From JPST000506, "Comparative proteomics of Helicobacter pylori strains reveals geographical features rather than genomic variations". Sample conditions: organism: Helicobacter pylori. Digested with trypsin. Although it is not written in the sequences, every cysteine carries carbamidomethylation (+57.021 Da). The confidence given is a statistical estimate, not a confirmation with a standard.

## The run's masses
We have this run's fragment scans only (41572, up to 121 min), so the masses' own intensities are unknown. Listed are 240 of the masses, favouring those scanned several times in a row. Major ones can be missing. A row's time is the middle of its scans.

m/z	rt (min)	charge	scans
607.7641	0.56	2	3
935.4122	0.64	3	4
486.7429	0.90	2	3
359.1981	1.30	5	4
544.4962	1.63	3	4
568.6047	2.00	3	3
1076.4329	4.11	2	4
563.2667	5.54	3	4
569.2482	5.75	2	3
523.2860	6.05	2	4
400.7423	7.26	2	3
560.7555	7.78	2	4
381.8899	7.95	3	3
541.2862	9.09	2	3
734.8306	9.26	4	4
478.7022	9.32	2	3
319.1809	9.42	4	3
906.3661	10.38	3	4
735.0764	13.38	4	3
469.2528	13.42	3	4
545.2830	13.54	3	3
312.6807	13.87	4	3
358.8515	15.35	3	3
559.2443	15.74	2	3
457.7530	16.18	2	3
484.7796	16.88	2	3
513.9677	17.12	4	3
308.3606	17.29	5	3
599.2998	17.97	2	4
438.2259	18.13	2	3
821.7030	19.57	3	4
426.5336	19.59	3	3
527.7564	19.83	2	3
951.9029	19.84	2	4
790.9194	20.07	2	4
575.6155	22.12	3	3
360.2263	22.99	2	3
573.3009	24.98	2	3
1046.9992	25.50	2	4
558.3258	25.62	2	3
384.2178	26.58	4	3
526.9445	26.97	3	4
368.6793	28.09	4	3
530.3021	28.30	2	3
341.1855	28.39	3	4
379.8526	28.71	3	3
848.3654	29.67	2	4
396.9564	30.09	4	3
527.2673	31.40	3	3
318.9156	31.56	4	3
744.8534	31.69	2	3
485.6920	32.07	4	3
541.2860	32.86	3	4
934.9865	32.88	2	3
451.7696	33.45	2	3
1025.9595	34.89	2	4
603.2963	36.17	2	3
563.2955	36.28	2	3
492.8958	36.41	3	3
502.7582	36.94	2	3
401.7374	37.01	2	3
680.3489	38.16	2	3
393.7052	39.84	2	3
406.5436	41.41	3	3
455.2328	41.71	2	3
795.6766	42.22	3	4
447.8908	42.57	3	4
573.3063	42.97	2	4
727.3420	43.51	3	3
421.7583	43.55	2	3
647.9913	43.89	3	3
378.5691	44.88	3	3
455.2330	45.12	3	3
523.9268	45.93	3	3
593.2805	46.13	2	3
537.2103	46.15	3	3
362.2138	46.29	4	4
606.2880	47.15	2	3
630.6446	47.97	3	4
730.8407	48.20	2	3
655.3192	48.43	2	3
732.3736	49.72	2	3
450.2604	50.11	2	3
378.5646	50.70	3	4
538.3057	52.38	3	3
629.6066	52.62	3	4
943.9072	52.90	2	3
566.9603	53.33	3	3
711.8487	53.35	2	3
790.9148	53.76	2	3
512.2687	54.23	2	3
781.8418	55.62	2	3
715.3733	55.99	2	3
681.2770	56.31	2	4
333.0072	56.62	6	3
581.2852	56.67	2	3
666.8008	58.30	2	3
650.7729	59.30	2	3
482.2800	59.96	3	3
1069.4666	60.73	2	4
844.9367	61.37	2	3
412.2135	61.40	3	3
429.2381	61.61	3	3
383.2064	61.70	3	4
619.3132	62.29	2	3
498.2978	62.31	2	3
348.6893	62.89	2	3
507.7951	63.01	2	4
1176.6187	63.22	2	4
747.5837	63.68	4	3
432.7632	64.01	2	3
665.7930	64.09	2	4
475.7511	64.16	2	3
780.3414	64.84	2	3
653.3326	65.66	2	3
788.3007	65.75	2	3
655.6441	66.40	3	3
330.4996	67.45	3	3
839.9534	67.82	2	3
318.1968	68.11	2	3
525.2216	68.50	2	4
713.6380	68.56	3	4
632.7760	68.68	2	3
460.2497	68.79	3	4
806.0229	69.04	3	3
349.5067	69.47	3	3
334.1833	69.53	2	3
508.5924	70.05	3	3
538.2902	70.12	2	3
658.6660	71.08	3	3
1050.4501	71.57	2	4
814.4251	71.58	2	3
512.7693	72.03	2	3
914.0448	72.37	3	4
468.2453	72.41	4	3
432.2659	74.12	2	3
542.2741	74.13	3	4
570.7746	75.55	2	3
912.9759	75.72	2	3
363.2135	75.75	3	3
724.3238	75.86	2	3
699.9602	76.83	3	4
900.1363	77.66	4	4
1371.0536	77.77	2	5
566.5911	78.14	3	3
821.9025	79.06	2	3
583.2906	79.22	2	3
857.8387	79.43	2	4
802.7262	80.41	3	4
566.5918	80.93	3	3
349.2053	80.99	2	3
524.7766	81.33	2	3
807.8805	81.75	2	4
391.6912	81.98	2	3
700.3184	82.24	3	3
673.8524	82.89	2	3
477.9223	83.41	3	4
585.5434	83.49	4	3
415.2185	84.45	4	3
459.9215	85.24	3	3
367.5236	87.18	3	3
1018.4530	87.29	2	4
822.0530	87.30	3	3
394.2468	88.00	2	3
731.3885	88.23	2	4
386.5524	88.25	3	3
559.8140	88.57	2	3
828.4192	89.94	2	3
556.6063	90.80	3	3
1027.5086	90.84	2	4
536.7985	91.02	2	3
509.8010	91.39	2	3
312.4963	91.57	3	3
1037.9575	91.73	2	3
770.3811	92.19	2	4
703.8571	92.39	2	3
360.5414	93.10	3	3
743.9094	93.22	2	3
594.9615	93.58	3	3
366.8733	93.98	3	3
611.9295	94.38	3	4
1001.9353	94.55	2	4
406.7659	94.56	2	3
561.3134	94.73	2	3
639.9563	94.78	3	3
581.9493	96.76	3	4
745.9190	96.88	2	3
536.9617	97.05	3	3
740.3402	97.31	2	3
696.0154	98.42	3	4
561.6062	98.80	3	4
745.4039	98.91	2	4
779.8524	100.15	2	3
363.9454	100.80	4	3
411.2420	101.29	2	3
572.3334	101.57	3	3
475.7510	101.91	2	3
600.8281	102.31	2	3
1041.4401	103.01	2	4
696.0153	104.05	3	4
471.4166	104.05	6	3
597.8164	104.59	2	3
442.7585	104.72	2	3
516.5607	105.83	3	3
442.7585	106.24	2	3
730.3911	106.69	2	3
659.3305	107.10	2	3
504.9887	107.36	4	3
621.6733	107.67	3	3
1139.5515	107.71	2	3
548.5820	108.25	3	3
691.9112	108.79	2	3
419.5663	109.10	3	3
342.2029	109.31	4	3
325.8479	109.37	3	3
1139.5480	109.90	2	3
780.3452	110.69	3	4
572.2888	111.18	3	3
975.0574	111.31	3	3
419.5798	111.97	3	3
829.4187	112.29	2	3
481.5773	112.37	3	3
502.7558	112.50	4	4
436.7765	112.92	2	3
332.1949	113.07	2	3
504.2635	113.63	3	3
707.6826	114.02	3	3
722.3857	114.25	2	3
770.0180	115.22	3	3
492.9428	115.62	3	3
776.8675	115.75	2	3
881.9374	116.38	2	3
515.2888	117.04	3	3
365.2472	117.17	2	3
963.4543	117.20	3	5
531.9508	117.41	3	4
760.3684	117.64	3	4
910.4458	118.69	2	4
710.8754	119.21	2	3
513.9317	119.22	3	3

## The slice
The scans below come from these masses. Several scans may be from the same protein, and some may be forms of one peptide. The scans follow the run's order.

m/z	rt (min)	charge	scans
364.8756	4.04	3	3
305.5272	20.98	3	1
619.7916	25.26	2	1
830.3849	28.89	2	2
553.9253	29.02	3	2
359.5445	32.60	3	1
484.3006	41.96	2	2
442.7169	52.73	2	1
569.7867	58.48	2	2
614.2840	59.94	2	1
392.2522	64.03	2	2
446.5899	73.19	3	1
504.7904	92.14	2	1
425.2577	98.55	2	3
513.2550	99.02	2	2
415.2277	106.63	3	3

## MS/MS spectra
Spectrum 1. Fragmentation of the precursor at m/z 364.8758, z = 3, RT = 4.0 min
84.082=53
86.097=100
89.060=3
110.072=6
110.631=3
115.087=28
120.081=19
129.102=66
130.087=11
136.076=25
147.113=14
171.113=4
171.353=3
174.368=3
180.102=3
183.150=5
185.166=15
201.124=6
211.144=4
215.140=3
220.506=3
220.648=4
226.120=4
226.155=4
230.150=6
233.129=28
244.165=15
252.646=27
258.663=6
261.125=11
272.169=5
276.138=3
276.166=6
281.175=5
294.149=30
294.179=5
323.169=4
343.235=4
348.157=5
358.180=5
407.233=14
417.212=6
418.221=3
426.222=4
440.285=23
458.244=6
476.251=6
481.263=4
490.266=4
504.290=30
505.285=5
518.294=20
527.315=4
Likeliest peptide: IKPYSPIM(ox)K (confidence 99%)
What each peak is: Imm-L/I at 86.097, y_1-H2O at 129.102, Imm-K-NH3 at 84.082, y_4 at 504.290, y_2 at 294.149, y_4^2 at 252.646, Imm-Y at 136.076, y_4-CH4SO at 440.285, y_3 at 407.233, y_1 at 147.113, y_1-NH3 at 130.087, y_7-H2O^2 at 417.212, KPYS internal at 476.251, y_2-CH4SO at 230.150, PIM(ox) internal at 358.180, PYS internal at 348.157, y_8-H2O^2 at 481.263, y_7^2 at 426.222, y_4-CH4SO^2 at 220.648, y_5-CH4SO at 527.315, y_8^2 at 490.266, y_3-CH4SO at 343.235, y_2-H2O at 276.138

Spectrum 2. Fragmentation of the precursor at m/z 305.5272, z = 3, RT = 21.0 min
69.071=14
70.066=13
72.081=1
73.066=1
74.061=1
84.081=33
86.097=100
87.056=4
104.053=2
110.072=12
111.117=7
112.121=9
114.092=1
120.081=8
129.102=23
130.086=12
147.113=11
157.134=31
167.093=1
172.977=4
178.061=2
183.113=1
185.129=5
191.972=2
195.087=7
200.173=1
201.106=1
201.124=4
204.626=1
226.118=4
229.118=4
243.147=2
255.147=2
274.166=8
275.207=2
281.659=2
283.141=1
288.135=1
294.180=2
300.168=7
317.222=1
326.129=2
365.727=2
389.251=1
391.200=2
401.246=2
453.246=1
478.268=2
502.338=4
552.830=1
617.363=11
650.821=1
Likeliest peptide: IALDLNKK (confidence 99%)
What each peak is: Imm-L/I at 86.097, Imm-K-NH3 at 84.081, a_2 at 157.134, y_1-H2O at 129.102, y_1-NH3 at 130.086, y_5 at 617.363, y_1 at 147.113, b_2 at 185.129, y_4 at 502.338, LD-CO internal at 201.124, Imm-N at 87.056, LD internal at 229.118, y_6^2 at 365.727, NK internal at 243.147, y_7^2 at 401.246, y_2 at 275.207, y_1^2 at 74.061, y_3 at 389.251

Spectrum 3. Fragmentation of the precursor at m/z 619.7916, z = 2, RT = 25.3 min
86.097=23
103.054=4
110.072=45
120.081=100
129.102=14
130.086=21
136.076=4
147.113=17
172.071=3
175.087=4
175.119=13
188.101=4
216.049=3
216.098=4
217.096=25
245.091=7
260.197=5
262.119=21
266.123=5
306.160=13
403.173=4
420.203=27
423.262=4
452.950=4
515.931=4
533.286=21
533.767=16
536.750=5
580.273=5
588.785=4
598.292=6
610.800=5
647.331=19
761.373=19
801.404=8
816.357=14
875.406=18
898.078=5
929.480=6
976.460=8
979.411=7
Likeliest peptide: FNTNNNINMR via the M+1 peak (confidence 99%)
What each peak is: Imm-F at 120.081, y_3 at 420.203, Imm-L/I at 86.097, y_4 at 533.286, b_2 at 262.119, y_5 at 647.331, y_6 at 761.373, y_2 at 306.160, y_1 at 175.119, y_8 at 976.460, b_2-NH3 at 245.091, y_9-H2O^2 at 536.750, NT internal at 216.098, NT-CO internal at 188.101, y_3-NH3 at 403.173

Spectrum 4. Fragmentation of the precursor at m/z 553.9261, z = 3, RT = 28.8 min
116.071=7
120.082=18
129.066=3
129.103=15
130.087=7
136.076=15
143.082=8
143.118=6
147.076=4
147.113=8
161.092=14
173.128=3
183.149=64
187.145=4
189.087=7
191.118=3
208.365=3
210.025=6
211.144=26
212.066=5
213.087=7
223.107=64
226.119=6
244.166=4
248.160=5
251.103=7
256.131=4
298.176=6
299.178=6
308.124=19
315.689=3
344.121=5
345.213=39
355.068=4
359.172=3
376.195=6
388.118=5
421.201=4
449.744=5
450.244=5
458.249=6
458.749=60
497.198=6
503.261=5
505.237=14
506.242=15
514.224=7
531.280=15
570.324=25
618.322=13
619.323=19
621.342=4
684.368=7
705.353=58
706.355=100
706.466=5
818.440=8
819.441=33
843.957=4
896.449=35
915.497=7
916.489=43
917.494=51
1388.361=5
Likeliest peptide: SYGLNNDPDNPQPTK (confidence 99%)
What each peak is: a_2 at 223.107, y_3 at 345.213, y_8 at 896.449, y_5 at 570.324, b_3 at 308.124, y_9^2 at 506.242, y_1-H2O at 129.103, Imm-Y at 136.076, y_1 at 147.113, y_2-NH3^2 at 116.071, b_2 at 251.103, y_1-NH3 at 130.087, y_6 at 684.368, y_2 at 248.160, NND internal at 344.121

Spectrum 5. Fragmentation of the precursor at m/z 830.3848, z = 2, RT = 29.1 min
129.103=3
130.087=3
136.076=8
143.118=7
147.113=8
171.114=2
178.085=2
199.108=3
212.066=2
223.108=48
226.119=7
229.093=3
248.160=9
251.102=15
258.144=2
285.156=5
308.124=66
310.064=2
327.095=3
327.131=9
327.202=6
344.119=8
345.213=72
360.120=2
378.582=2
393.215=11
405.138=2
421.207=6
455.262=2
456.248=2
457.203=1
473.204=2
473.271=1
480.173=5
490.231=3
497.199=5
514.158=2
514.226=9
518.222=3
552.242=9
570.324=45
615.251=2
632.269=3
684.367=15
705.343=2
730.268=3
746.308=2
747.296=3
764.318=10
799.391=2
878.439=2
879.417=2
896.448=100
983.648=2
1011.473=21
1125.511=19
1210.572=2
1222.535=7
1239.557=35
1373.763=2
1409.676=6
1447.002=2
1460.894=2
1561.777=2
The same neutral mass as scan 4, in a different charge state and at about the same time. Shared peaks include that scan's b_2, b_3, y_1, y_2, y_3, y_5, y_6 and y_8.
Likeliest peptide: SYGLNNDPDNPQPTK (confidence 99%)
What each peak is: y_8 at 896.448, y_3 at 345.213, b_3 at 308.124, a_2 at 223.108, y_5 at 570.324, y_11 at 1239.557, y_9 at 1011.473, y_10 at 1125.511, y_6 at 684.367, b_2 at 251.102, a_4 at 393.215, b_7 at 764.318, y_2 at 248.160, NDP internal at 327.131, PDNPQ internal at 552.242, Imm-Y at 136.076, y_1 at 147.113, NND internal at 344.119, y_11-NH3 at 1222.535, PQ internal at 226.119, GL-CO internal at 143.118, y_13 at 1409.676, b_4 at 421.207, y_3-H2O at 327.202, GLN internal at 285.156, PT internal at 199.108, b_6-NH3 at 632.269, NN internal at 229.093, y_1-NH3 at 130.087, y_1-H2O at 129.103, b_5-NH3 at 518.222, b_7-NH3 at 747.296, y_4-NH3 at 456.248, GL internal at 171.114, y_7 at 799.391, y_13^2 at 705.343, y_8-H2O at 878.439, b_7-H2O at 746.308, y_8-NH3 at 879.417, y_4-H2O at 455.262, y_4 at 473.271, LNND internal at 457.203

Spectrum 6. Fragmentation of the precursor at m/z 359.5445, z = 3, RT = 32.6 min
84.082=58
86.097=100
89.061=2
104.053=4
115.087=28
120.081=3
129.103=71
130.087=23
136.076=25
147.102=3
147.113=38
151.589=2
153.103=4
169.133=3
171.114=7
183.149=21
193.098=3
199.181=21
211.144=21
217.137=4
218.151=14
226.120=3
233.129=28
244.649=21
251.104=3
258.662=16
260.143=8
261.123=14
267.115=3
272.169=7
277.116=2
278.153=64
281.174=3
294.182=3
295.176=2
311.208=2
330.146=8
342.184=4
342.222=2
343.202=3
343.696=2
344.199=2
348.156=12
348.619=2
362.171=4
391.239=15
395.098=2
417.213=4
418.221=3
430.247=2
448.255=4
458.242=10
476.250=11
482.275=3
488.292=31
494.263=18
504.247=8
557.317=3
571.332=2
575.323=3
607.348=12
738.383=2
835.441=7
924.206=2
Against scan 1, the neutral mass is about 15.99 Da lighter. The peaks in common include that scan's y_1. Moved by the same mass, divided by the ion's charge: that scan's y_2 to 278.153, y_3 to 391.239, y_4 to 488.292, y_4^2 to 244.649, y_7^2 to 418.221.
Likeliest peptide: IKPYSPIMK (confidence 99%)
What each peak is: Imm-L/I at 86.097, y_1-H2O at 129.103, y_2 at 278.153, Imm-K-NH3 at 84.082, y_1 at 147.113, y_4 at 488.292, Imm-Y at 136.076, y_1-NH3 at 130.087, y_4^2 at 244.649, PI internal at 211.144, PI-CO internal at 183.149, y_3 at 391.239, y_2-NH3 at 261.123, PYS internal at 348.156, KPYS internal at 476.250, y_2-H2O at 260.143, PYS-H2O internal at 330.146, y_7 at 835.441, Imm-M at 104.053, PIM internal at 342.184, y_5 at 575.323, y_8^2 at 482.275, y_7^2 at 418.221, YS internal at 251.104, y_5-H2O at 557.317, b_5-H2O at 571.332, b_5^2 at 295.176, b_6^2 at 343.696, y_6 at 738.383

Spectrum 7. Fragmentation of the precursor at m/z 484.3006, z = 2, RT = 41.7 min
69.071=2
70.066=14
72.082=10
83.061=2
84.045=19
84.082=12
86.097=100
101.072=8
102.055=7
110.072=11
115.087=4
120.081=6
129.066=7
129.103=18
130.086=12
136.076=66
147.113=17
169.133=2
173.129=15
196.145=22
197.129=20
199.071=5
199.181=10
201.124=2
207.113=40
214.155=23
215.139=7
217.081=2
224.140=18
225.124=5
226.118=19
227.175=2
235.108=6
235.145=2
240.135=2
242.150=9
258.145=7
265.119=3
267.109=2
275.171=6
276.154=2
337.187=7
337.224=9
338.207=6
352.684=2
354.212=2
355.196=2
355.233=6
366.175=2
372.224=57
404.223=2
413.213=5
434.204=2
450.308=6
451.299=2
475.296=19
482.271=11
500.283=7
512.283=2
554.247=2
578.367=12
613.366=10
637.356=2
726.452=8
Likeliest peptide: QLLIQPQK (confidence 99%)
What each peak is: Imm-L/I at 86.097, y_3 at 372.224, a_2 at 214.155, precursor-H2O^2 at 475.296, Imm-Q-NH3 at 84.045, QP internal at 226.118, b_2-H2O at 224.140, y_1-H2O at 129.103, y_1 at 147.113, Imm-P at 70.066, Imm-K-NH3 at 84.082, b_5-H2O at 578.367, y_1-NH3 at 130.086, y_4-H2O at 482.271, y_5 at 613.366, LL-CO internal at 199.181, b_3-H2O at 337.224, b_2 at 242.150, y_6 at 726.452, a_1 at 101.072, y_2-NH3 at 258.145, y_4 at 500.283, b_3 at 355.233, y_2 at 275.171, b_3-NH3 at 338.207, b_4-H2O at 450.308, b_2-NH3 at 225.124, LL internal at 227.175, y_3-H2O at 354.212, y_3-NH3 at 355.196

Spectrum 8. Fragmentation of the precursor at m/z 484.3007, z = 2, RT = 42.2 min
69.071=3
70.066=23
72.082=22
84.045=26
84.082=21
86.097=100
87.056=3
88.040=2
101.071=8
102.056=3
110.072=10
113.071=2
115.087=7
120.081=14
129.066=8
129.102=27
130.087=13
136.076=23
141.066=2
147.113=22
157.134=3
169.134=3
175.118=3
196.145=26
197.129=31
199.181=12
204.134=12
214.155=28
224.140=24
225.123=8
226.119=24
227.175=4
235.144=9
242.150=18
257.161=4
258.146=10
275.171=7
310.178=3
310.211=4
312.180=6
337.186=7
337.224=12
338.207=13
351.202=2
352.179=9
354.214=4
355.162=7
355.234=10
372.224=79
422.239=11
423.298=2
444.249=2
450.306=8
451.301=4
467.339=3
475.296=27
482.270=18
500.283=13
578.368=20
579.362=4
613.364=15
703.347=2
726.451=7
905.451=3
Same precursor as scan 7. Shared peaks include that scan's b_2, b_3, y_1, y_2, y_3, y_4, y_5 and y_6.
Likeliest peptide: QLLIQPQK (confidence 99%)
What each peak is: Imm-L/I at 86.097, y_3 at 372.224, a_2 at 214.155, precursor-H2O^2 at 475.296, y_1-H2O at 129.102, Imm-Q-NH3 at 84.045, b_2-H2O at 224.140, QP internal at 226.119, Imm-P at 70.066, y_1 at 147.113, Imm-K-NH3 at 84.082, b_5-H2O at 578.368, b_2 at 242.150, y_4-H2O at 482.270, y_5 at 613.364, y_4 at 500.283, b_3-NH3 at 338.207, y_1-NH3 at 130.087, LL-CO internal at 199.181, b_3-H2O at 337.224, b_3 at 355.234, y_2-NH3 at 258.146, b_2-NH3 at 225.123, a_1 at 101.071, b_4-H2O at 450.306, y_2 at 275.171, y_6 at 726.451, LL internal at 227.175, y_3-H2O at 354.214, y_2-H2O at 257.161

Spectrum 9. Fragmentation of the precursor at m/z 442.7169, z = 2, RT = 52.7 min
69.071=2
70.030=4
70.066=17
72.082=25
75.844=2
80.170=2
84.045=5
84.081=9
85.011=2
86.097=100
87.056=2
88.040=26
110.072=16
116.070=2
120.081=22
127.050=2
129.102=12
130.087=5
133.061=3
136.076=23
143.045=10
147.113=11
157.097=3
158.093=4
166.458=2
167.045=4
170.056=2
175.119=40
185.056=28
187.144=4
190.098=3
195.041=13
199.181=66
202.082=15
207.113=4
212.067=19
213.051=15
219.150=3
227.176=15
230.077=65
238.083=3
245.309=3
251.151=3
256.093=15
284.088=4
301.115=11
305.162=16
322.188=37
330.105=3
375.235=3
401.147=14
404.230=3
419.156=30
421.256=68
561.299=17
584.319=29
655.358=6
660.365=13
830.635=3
Likeliest peptide: DNAYVFR (confidence 99%)
What each peak is: y_3 at 421.256, b_2 at 230.077, y_1 at 175.119, y_2 at 322.188, y_4 at 584.319, a_1 at 88.040, Imm-V at 72.082, Imm-Y at 136.076, Imm-F at 120.081, b_2-H2O at 212.067, y_2-NH3 at 305.162, a_2 at 202.082, b_2-NH3 at 213.051, b_3 at 301.115, y_5 at 655.358, y_1-NH3 at 158.093, b_3-NH3 at 284.088, y_3-NH3 at 404.230, Imm-N at 87.056

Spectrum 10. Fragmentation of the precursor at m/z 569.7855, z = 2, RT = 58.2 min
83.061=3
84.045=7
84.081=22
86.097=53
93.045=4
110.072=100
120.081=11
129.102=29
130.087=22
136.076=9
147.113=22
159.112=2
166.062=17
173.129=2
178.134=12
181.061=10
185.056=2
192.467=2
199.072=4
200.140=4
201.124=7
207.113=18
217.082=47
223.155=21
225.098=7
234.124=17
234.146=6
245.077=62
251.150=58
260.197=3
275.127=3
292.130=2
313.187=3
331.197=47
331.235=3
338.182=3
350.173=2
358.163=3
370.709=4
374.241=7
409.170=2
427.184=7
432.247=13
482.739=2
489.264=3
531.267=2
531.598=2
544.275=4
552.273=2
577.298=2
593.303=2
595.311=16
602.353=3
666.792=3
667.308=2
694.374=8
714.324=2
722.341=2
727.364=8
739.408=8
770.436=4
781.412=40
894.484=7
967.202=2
Likeliest peptide: DEISVYTPSK (confidence 99%)
What each peak is: b_2 at 245.077, Imm-L/I at 86.097, a_2 at 217.082, y_3 at 331.197, y_7 at 781.412, y_1-H2O at 129.102, y_1-NH3 at 130.087, y_1 at 147.113, Imm-K-NH3 at 84.081, y_5 at 595.311, y_4 at 432.247, Imm-Y at 136.076, y_6 at 694.374, y_8 at 894.484, Imm-E-H2O at 84.045, b_4-H2O at 427.184, IS internal at 201.124, y_2 at 234.146, b_3 at 358.163, y_3-H2O at 313.187, y_5-H2O at 577.298, IS-CO internal at 173.129, SVY internal at 350.173

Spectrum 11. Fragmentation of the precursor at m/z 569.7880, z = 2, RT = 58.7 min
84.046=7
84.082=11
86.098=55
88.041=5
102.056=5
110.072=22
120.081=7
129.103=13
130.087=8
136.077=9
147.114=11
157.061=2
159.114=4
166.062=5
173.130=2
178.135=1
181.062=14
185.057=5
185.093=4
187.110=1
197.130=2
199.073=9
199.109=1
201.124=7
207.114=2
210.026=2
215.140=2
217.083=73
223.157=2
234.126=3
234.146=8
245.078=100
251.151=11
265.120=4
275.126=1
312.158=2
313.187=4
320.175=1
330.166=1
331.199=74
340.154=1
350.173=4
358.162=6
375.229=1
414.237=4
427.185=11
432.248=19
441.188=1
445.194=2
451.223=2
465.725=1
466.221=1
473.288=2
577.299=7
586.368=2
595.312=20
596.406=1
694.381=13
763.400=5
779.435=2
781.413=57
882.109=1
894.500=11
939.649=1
The same precursor as scan 10. Shared peaks include that scan's y_1, y_2, y_3, y_4, y_5, y_6, y_7 and y_8.
Likeliest peptide: DEISVYTPSK (confidence 99%)
What each peak is: b_2 at 245.078, y_3 at 331.199, a_2 at 217.083, y_7 at 781.413, Imm-L/I at 86.098, y_5 at 595.312, y_4 at 432.248, y_6 at 694.381, y_1-H2O at 129.103, y_1 at 147.114, y_8 at 894.500, b_4-H2O at 427.185, Imm-K-NH3 at 84.082, Imm-Y at 136.077, y_1-NH3 at 130.087, y_2 at 234.146, IS internal at 201.124, Imm-E-H2O at 84.046, y_5-H2O at 577.299, b_3 at 358.162, a_1 at 88.041, Imm-E at 102.056, y_7-H2O at 763.400, y_3-H2O at 313.187, y_4-H2O at 414.237, SVY internal at 350.173, PS internal at 185.093, YT internal at 265.120, SV-CO internal at 159.114, IS-CO internal at 173.130, b_4 at 445.194, SVYT internal at 451.223, b_3-H2O at 340.154, SV internal at 187.110, TP internal at 199.109, a_3 at 330.166

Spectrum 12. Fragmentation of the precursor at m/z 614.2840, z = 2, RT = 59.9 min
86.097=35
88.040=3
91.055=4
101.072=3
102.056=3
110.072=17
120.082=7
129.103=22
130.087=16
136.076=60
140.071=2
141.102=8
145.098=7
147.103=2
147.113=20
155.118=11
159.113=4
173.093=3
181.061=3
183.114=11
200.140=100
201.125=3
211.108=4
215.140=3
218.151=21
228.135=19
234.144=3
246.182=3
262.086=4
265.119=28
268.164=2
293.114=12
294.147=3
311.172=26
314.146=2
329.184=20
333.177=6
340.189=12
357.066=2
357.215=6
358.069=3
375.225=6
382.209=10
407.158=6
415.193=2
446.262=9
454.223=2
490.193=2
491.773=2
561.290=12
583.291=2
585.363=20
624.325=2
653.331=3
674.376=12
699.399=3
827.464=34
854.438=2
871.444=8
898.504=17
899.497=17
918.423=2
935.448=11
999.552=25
Likeliest peptide: YENM(ox)LDLDAK (confidence 99%)
What each peak is: y_2-H2O at 200.140, Imm-Y at 136.076, Imm-L/I at 86.097, a_2 at 265.119, y_1-H2O at 129.103, y_2 at 218.151, y_1 at 147.113, y_1-NH3 at 130.087, b_2 at 293.114, y_5 at 561.290, y_6 at 674.376, y_8 at 935.448, y_4 at 446.262, y_3 at 333.177, b_3 at 407.158, Imm-D at 88.040, Imm-E at 102.056, y_2-NH3 at 201.125, b_4-CH4SO at 490.193, y_8-NH3 at 918.423
Another precursor seems to contribute: NITAGANPIEVK (2+), giving b_2 at 228.135, y_2 at 246.182, b_3 at 329.184, y_3 at 375.225, y_5 at 585.363, y_8 at 827.464, y_9 at 898.504, y_10 at 999.552

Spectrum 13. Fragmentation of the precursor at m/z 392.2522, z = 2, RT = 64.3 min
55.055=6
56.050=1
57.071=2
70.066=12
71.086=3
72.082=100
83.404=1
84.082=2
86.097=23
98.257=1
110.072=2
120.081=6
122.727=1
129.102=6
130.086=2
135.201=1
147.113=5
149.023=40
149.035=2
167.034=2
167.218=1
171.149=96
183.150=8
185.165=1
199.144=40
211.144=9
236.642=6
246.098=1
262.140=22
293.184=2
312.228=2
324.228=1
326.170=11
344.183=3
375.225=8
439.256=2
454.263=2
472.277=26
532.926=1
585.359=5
Likeliest peptide: VVLPLDK (confidence 99%)
What each peak is: Imm-V at 72.082, a_2 at 171.149, b_2 at 199.144, y_4 at 472.277, Imm-L/I at 86.097, y_2 at 262.140, Imm-P at 70.066, PLD internal at 326.170, LP internal at 211.144, LP-CO internal at 183.150, y_3 at 375.225, y_1-H2O at 129.102, y_4^2 at 236.642, y_5 at 585.359, y_1 at 147.113, LPLD internal at 439.256, Imm-K-NH3 at 84.082, y_1-NH3 at 130.086, y_5^2 at 293.184, b_3 at 312.228, y_4-H2O at 454.263, LPL internal at 324.228

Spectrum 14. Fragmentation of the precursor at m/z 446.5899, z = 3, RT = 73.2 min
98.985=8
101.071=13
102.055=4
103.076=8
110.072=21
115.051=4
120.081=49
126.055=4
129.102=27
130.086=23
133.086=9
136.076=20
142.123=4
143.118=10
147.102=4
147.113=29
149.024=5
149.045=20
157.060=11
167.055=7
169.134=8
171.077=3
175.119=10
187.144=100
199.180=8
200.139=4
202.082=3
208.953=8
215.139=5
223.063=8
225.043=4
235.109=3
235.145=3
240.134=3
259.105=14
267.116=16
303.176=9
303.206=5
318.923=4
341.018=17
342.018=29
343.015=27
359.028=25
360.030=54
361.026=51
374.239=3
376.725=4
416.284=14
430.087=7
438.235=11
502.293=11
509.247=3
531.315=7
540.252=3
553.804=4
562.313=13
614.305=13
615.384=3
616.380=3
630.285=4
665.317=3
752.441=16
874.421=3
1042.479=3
Likeliest peptide: TLSNGIHIQNLK (confidence 99%)
What each peak is: a_2 at 187.144, y_1 at 147.113, y_1-H2O at 129.102, y_1-NH3 at 130.086, Imm-H at 110.072, y_6 at 752.441, SNG internal at 259.105, Imm-Q at 101.071, y_10^2 at 562.313, y_4 at 502.293, b_2 at 215.139, y_10-NH3^2 at 553.804, y_6^2 at 376.725, y_3 at 374.239, y_5 at 615.384

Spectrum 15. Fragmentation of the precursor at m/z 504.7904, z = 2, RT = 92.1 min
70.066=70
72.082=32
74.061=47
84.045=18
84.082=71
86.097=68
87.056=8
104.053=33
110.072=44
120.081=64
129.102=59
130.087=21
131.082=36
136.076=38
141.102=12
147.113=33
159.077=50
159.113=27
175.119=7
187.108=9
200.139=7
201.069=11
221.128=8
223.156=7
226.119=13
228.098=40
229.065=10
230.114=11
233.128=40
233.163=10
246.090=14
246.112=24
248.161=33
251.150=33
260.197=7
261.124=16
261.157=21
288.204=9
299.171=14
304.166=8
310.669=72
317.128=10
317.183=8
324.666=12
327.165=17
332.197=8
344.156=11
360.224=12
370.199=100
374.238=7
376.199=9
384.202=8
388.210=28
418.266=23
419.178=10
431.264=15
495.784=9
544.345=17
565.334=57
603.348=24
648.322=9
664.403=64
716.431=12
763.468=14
Likeliest peptide: TGSVVFGITK (confidence 99%)
What each peak is: Imm-K-NH3 at 84.082, Imm-L/I at 86.097, Imm-F at 120.081, y_6 at 664.403, y_1-H2O at 129.102, y_5 at 565.334, b_2 at 159.077, a_1 at 74.061, b_3-H2O at 228.098, a_2 at 131.082, y_1 at 147.113, y_2 at 248.161, Imm-V at 72.082, y_4 at 418.266, y_1-NH3 at 130.087, b_4-H2O at 327.165, y_7 at 763.468, precursor-H2O^2 at 495.784, VFG internal at 304.166
Another precursor seems to contribute: MNAFLAVNK (2+), giving b_2 at 246.090, y_2 at 261.157, b_3 at 317.128, y_3 at 360.224, y_4 at 431.264, y_5 at 544.345, b_6 at 648.322

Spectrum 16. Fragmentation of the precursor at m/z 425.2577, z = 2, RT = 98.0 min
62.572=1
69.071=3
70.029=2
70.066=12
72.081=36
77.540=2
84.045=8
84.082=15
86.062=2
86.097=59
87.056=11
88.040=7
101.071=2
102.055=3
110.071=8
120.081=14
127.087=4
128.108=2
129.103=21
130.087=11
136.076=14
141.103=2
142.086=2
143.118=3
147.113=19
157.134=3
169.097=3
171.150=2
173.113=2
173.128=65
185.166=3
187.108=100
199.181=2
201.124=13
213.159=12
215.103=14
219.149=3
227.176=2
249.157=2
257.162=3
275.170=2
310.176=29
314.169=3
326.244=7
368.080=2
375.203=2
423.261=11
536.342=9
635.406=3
Likeliest peptide: DVVLIYK (confidence 99%)
What each peak is: a_2 at 187.108, Imm-L/I at 86.097, Imm-V at 72.081, y_2 at 310.176, y_1-H2O at 129.103, y_1 at 147.113, Imm-K-NH3 at 84.082, Imm-Y at 136.076, b_2 at 215.103, VL internal at 213.159, y_1-NH3 at 130.087, y_3 at 423.261, y_4 at 536.342, VLI internal at 326.244, a_1 at 88.040, y_5 at 635.406, VL-CO internal at 185.166, b_3 at 314.169, LI internal at 227.176, LI-CO internal at 199.181

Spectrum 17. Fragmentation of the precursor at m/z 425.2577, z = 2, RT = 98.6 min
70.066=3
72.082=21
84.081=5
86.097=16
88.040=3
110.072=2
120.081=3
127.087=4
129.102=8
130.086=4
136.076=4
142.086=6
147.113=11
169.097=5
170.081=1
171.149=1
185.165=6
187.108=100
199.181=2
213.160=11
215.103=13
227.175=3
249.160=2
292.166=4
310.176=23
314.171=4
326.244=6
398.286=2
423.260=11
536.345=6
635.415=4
Same precursor as scan 16. Recurring here: that scan's b_2, b_3, y_1, y_2, y_3, y_4 and y_5.
Likeliest peptide: DVVLIYK (confidence 99%)
What each peak is: a_2 at 187.108, y_2 at 310.176, Imm-V at 72.082, Imm-L/I at 86.097, b_2 at 215.103, y_1 at 147.113, y_3 at 423.260, VL internal at 213.160, y_1-H2O at 129.102, y_4 at 536.345, VLI internal at 326.244, VL-CO internal at 185.165, Imm-K-NH3 at 84.081, y_5 at 635.415, Imm-Y at 136.076, y_1-NH3 at 130.086, b_3 at 314.171, y_2-H2O at 292.166, a_1 at 88.040, LI internal at 227.175, LI-CO internal at 199.181

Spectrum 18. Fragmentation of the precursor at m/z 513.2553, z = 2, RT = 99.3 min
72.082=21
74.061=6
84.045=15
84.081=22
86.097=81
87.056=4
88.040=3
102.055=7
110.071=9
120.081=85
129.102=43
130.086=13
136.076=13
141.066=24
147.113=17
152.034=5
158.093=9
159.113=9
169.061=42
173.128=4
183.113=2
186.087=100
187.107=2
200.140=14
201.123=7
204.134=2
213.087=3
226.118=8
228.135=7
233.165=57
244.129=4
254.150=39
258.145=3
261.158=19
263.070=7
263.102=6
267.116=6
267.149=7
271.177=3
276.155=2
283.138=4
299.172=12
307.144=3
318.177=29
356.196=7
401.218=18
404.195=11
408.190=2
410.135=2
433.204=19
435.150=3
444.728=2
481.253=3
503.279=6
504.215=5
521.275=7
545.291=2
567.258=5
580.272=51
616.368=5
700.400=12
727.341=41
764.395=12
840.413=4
Likeliest peptide: ANIFFDGNK (confidence 99%)
What each peak is: b_2 at 186.087, Imm-F at 120.081, Imm-L/I at 86.097, y_5 at 580.272, y_1-H2O at 129.102, b_2-NH3 at 169.061, y_6 at 727.341, y_3 at 318.177, Imm-K-NH3 at 84.081, y_4 at 433.204, y_2 at 261.158, y_1 at 147.113, NI-CO internal at 200.140, y_1-NH3 at 130.086, b_3 at 299.172, a_2 at 158.093, NI internal at 228.135, FD internal at 263.102, y_2-NH3 at 244.129, Imm-N at 87.056, a_3 at 271.177, Imm-D at 88.040

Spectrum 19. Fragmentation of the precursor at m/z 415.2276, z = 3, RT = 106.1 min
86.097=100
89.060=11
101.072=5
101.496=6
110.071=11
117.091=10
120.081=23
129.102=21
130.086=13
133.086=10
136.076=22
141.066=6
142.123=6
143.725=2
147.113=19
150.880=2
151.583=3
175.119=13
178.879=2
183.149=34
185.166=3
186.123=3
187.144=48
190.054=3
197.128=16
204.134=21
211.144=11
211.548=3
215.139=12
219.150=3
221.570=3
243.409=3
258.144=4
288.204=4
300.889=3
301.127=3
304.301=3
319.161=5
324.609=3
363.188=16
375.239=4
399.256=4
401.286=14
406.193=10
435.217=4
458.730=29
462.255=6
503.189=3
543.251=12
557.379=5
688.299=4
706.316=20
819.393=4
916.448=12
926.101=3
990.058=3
Likeliest peptide: ITLPIYHSN(deam)GK (confidence 99%)
What each peak is: Imm-L/I at 86.097, a_2 at 187.144, LP-CO internal at 183.149, y_8^2 at 458.730, Imm-Y at 136.076, y_2 at 204.134, y_1-H2O at 129.102, y_6 at 706.316, y_1 at 147.113, b_2-H2O at 197.128, y_1-NH3 at 130.086, y_8 at 916.448, y_5 at 543.251, b_2 at 215.139, LP internal at 211.144, Imm-H at 110.071, y_4 at 406.193, y_3 at 319.161, y_6-H2O at 688.299, y_7 at 819.393, YH internal at 301.127, YHSN(deam) internal at 503.189, y_2-H2O at 186.123

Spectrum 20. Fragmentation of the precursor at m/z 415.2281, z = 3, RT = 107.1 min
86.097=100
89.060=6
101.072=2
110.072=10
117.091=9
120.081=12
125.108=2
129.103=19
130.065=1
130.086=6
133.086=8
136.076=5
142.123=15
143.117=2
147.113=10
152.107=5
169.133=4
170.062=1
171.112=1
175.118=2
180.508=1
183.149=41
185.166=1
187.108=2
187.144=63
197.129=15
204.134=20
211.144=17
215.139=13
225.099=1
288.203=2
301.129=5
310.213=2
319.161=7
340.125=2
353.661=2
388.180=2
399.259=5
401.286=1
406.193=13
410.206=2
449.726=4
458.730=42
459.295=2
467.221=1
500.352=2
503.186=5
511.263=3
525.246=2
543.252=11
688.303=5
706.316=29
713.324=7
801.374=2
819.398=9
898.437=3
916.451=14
The same precursor as scan 19. Recurring here: scan 19's y_2, y_3, y_4, y_5, y_6, y_7, y_8 and y_8^2.
Likeliest peptide: ITLPIYHSN(deam)GK (confidence 99%)
What each peak is: Imm-L/I at 86.097, a_2 at 187.144, y_8^2 at 458.730, LP-CO internal at 183.149, y_6 at 706.316, y_2 at 204.134, y_1-H2O at 129.103, LP internal at 211.144, b_2-H2O at 197.129, y_8 at 916.451, b_2 at 215.139, y_4 at 406.193, y_5 at 543.252, y_1 at 147.113, Imm-H at 110.072, y_7 at 819.398, y_3 at 319.161, PIYHSN(deam) internal at 713.324, y_1-NH3 at 130.086, Imm-Y at 136.076, y_6-H2O at 688.303, YHSN(deam) internal at 503.186, YH internal at 301.129, y_8-H2O^2 at 449.726, PIYH internal at 511.263, y_8-H2O at 898.437, y_5-H2O at 525.246, HSN(deam) internal at 340.125, b_3-H2O at 310.213, y_6^2 at 353.661, y_7^2 at 410.206, y_2-NH3 at 187.108, y_4-H2O at 388.180, HS internal at 225.099

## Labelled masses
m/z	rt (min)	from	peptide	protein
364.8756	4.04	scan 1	IKPYSPIM(ox)K	DUF3971 domain-containing protein (A0A7K1P0Y6)
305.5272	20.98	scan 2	IALDLNKK	DUF3971 domain-containing protein (A0A7K1P0Y6)
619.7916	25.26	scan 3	FNTNNNINMR via the M+1 peak	DUF3971 domain-containing protein (A0A7K1P0Y6)
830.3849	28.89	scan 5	SYGLNNDPDNPQPTK	DUF3971 domain-containing protein (A0A7K1P0Y6)
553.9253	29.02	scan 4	SYGLNNDPDNPQPTK	DUF3971 domain-containing protein (A0A7K1P0Y6)
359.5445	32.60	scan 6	IKPYSPIMK	DUF3971 domain-containing protein (A0A7K1P0Y6)
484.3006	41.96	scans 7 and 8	QLLIQPQK	DUF3971 domain-containing protein (A0A7K1P0Y6)
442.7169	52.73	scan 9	DNAYVFR	DUF3971 domain-containing protein (A0A7K1P0Y6)
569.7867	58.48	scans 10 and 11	DEISVYTPSK	DUF3971 domain-containing protein (A0A7K1P0Y6)
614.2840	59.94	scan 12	YENM(ox)LDLDAK	DUF3971 domain-containing protein (A0A7K1P0Y6)
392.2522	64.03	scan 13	VVLPLDK	DUF3971 domain-containing protein (A0A7K1P0Y6)
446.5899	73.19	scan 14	TLSNGIHIQNLK	DUF3971 domain-containing protein (A0A7K1P0Y6)
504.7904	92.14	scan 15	TGSVVFGITK	a variant or close relative of DUF3971 domain-containing protein (A0A7K1P0Y6)
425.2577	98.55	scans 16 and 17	DVVLIYK	DUF3971 domain-containing protein (A0A7K1P0Y6)
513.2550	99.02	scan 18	ANIFFDGNK	DUF3971 domain-containing protein (A0A7K1P0Y6)
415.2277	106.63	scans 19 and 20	ITLPIYHSN(deam)GK	DUF3971 domain-containing protein (A0A7K1P0Y6)

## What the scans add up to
- Scans 1, 2, 3, 4, 5, 6, 7, 8, 9, 10, 11, 12, 13, 14, 15, 16, 17, 18, 19 and 20: 14 peptides of DUF3971 domain-containing protein (F7218_05790, A0A7K1P0Y6) or of its close relatives.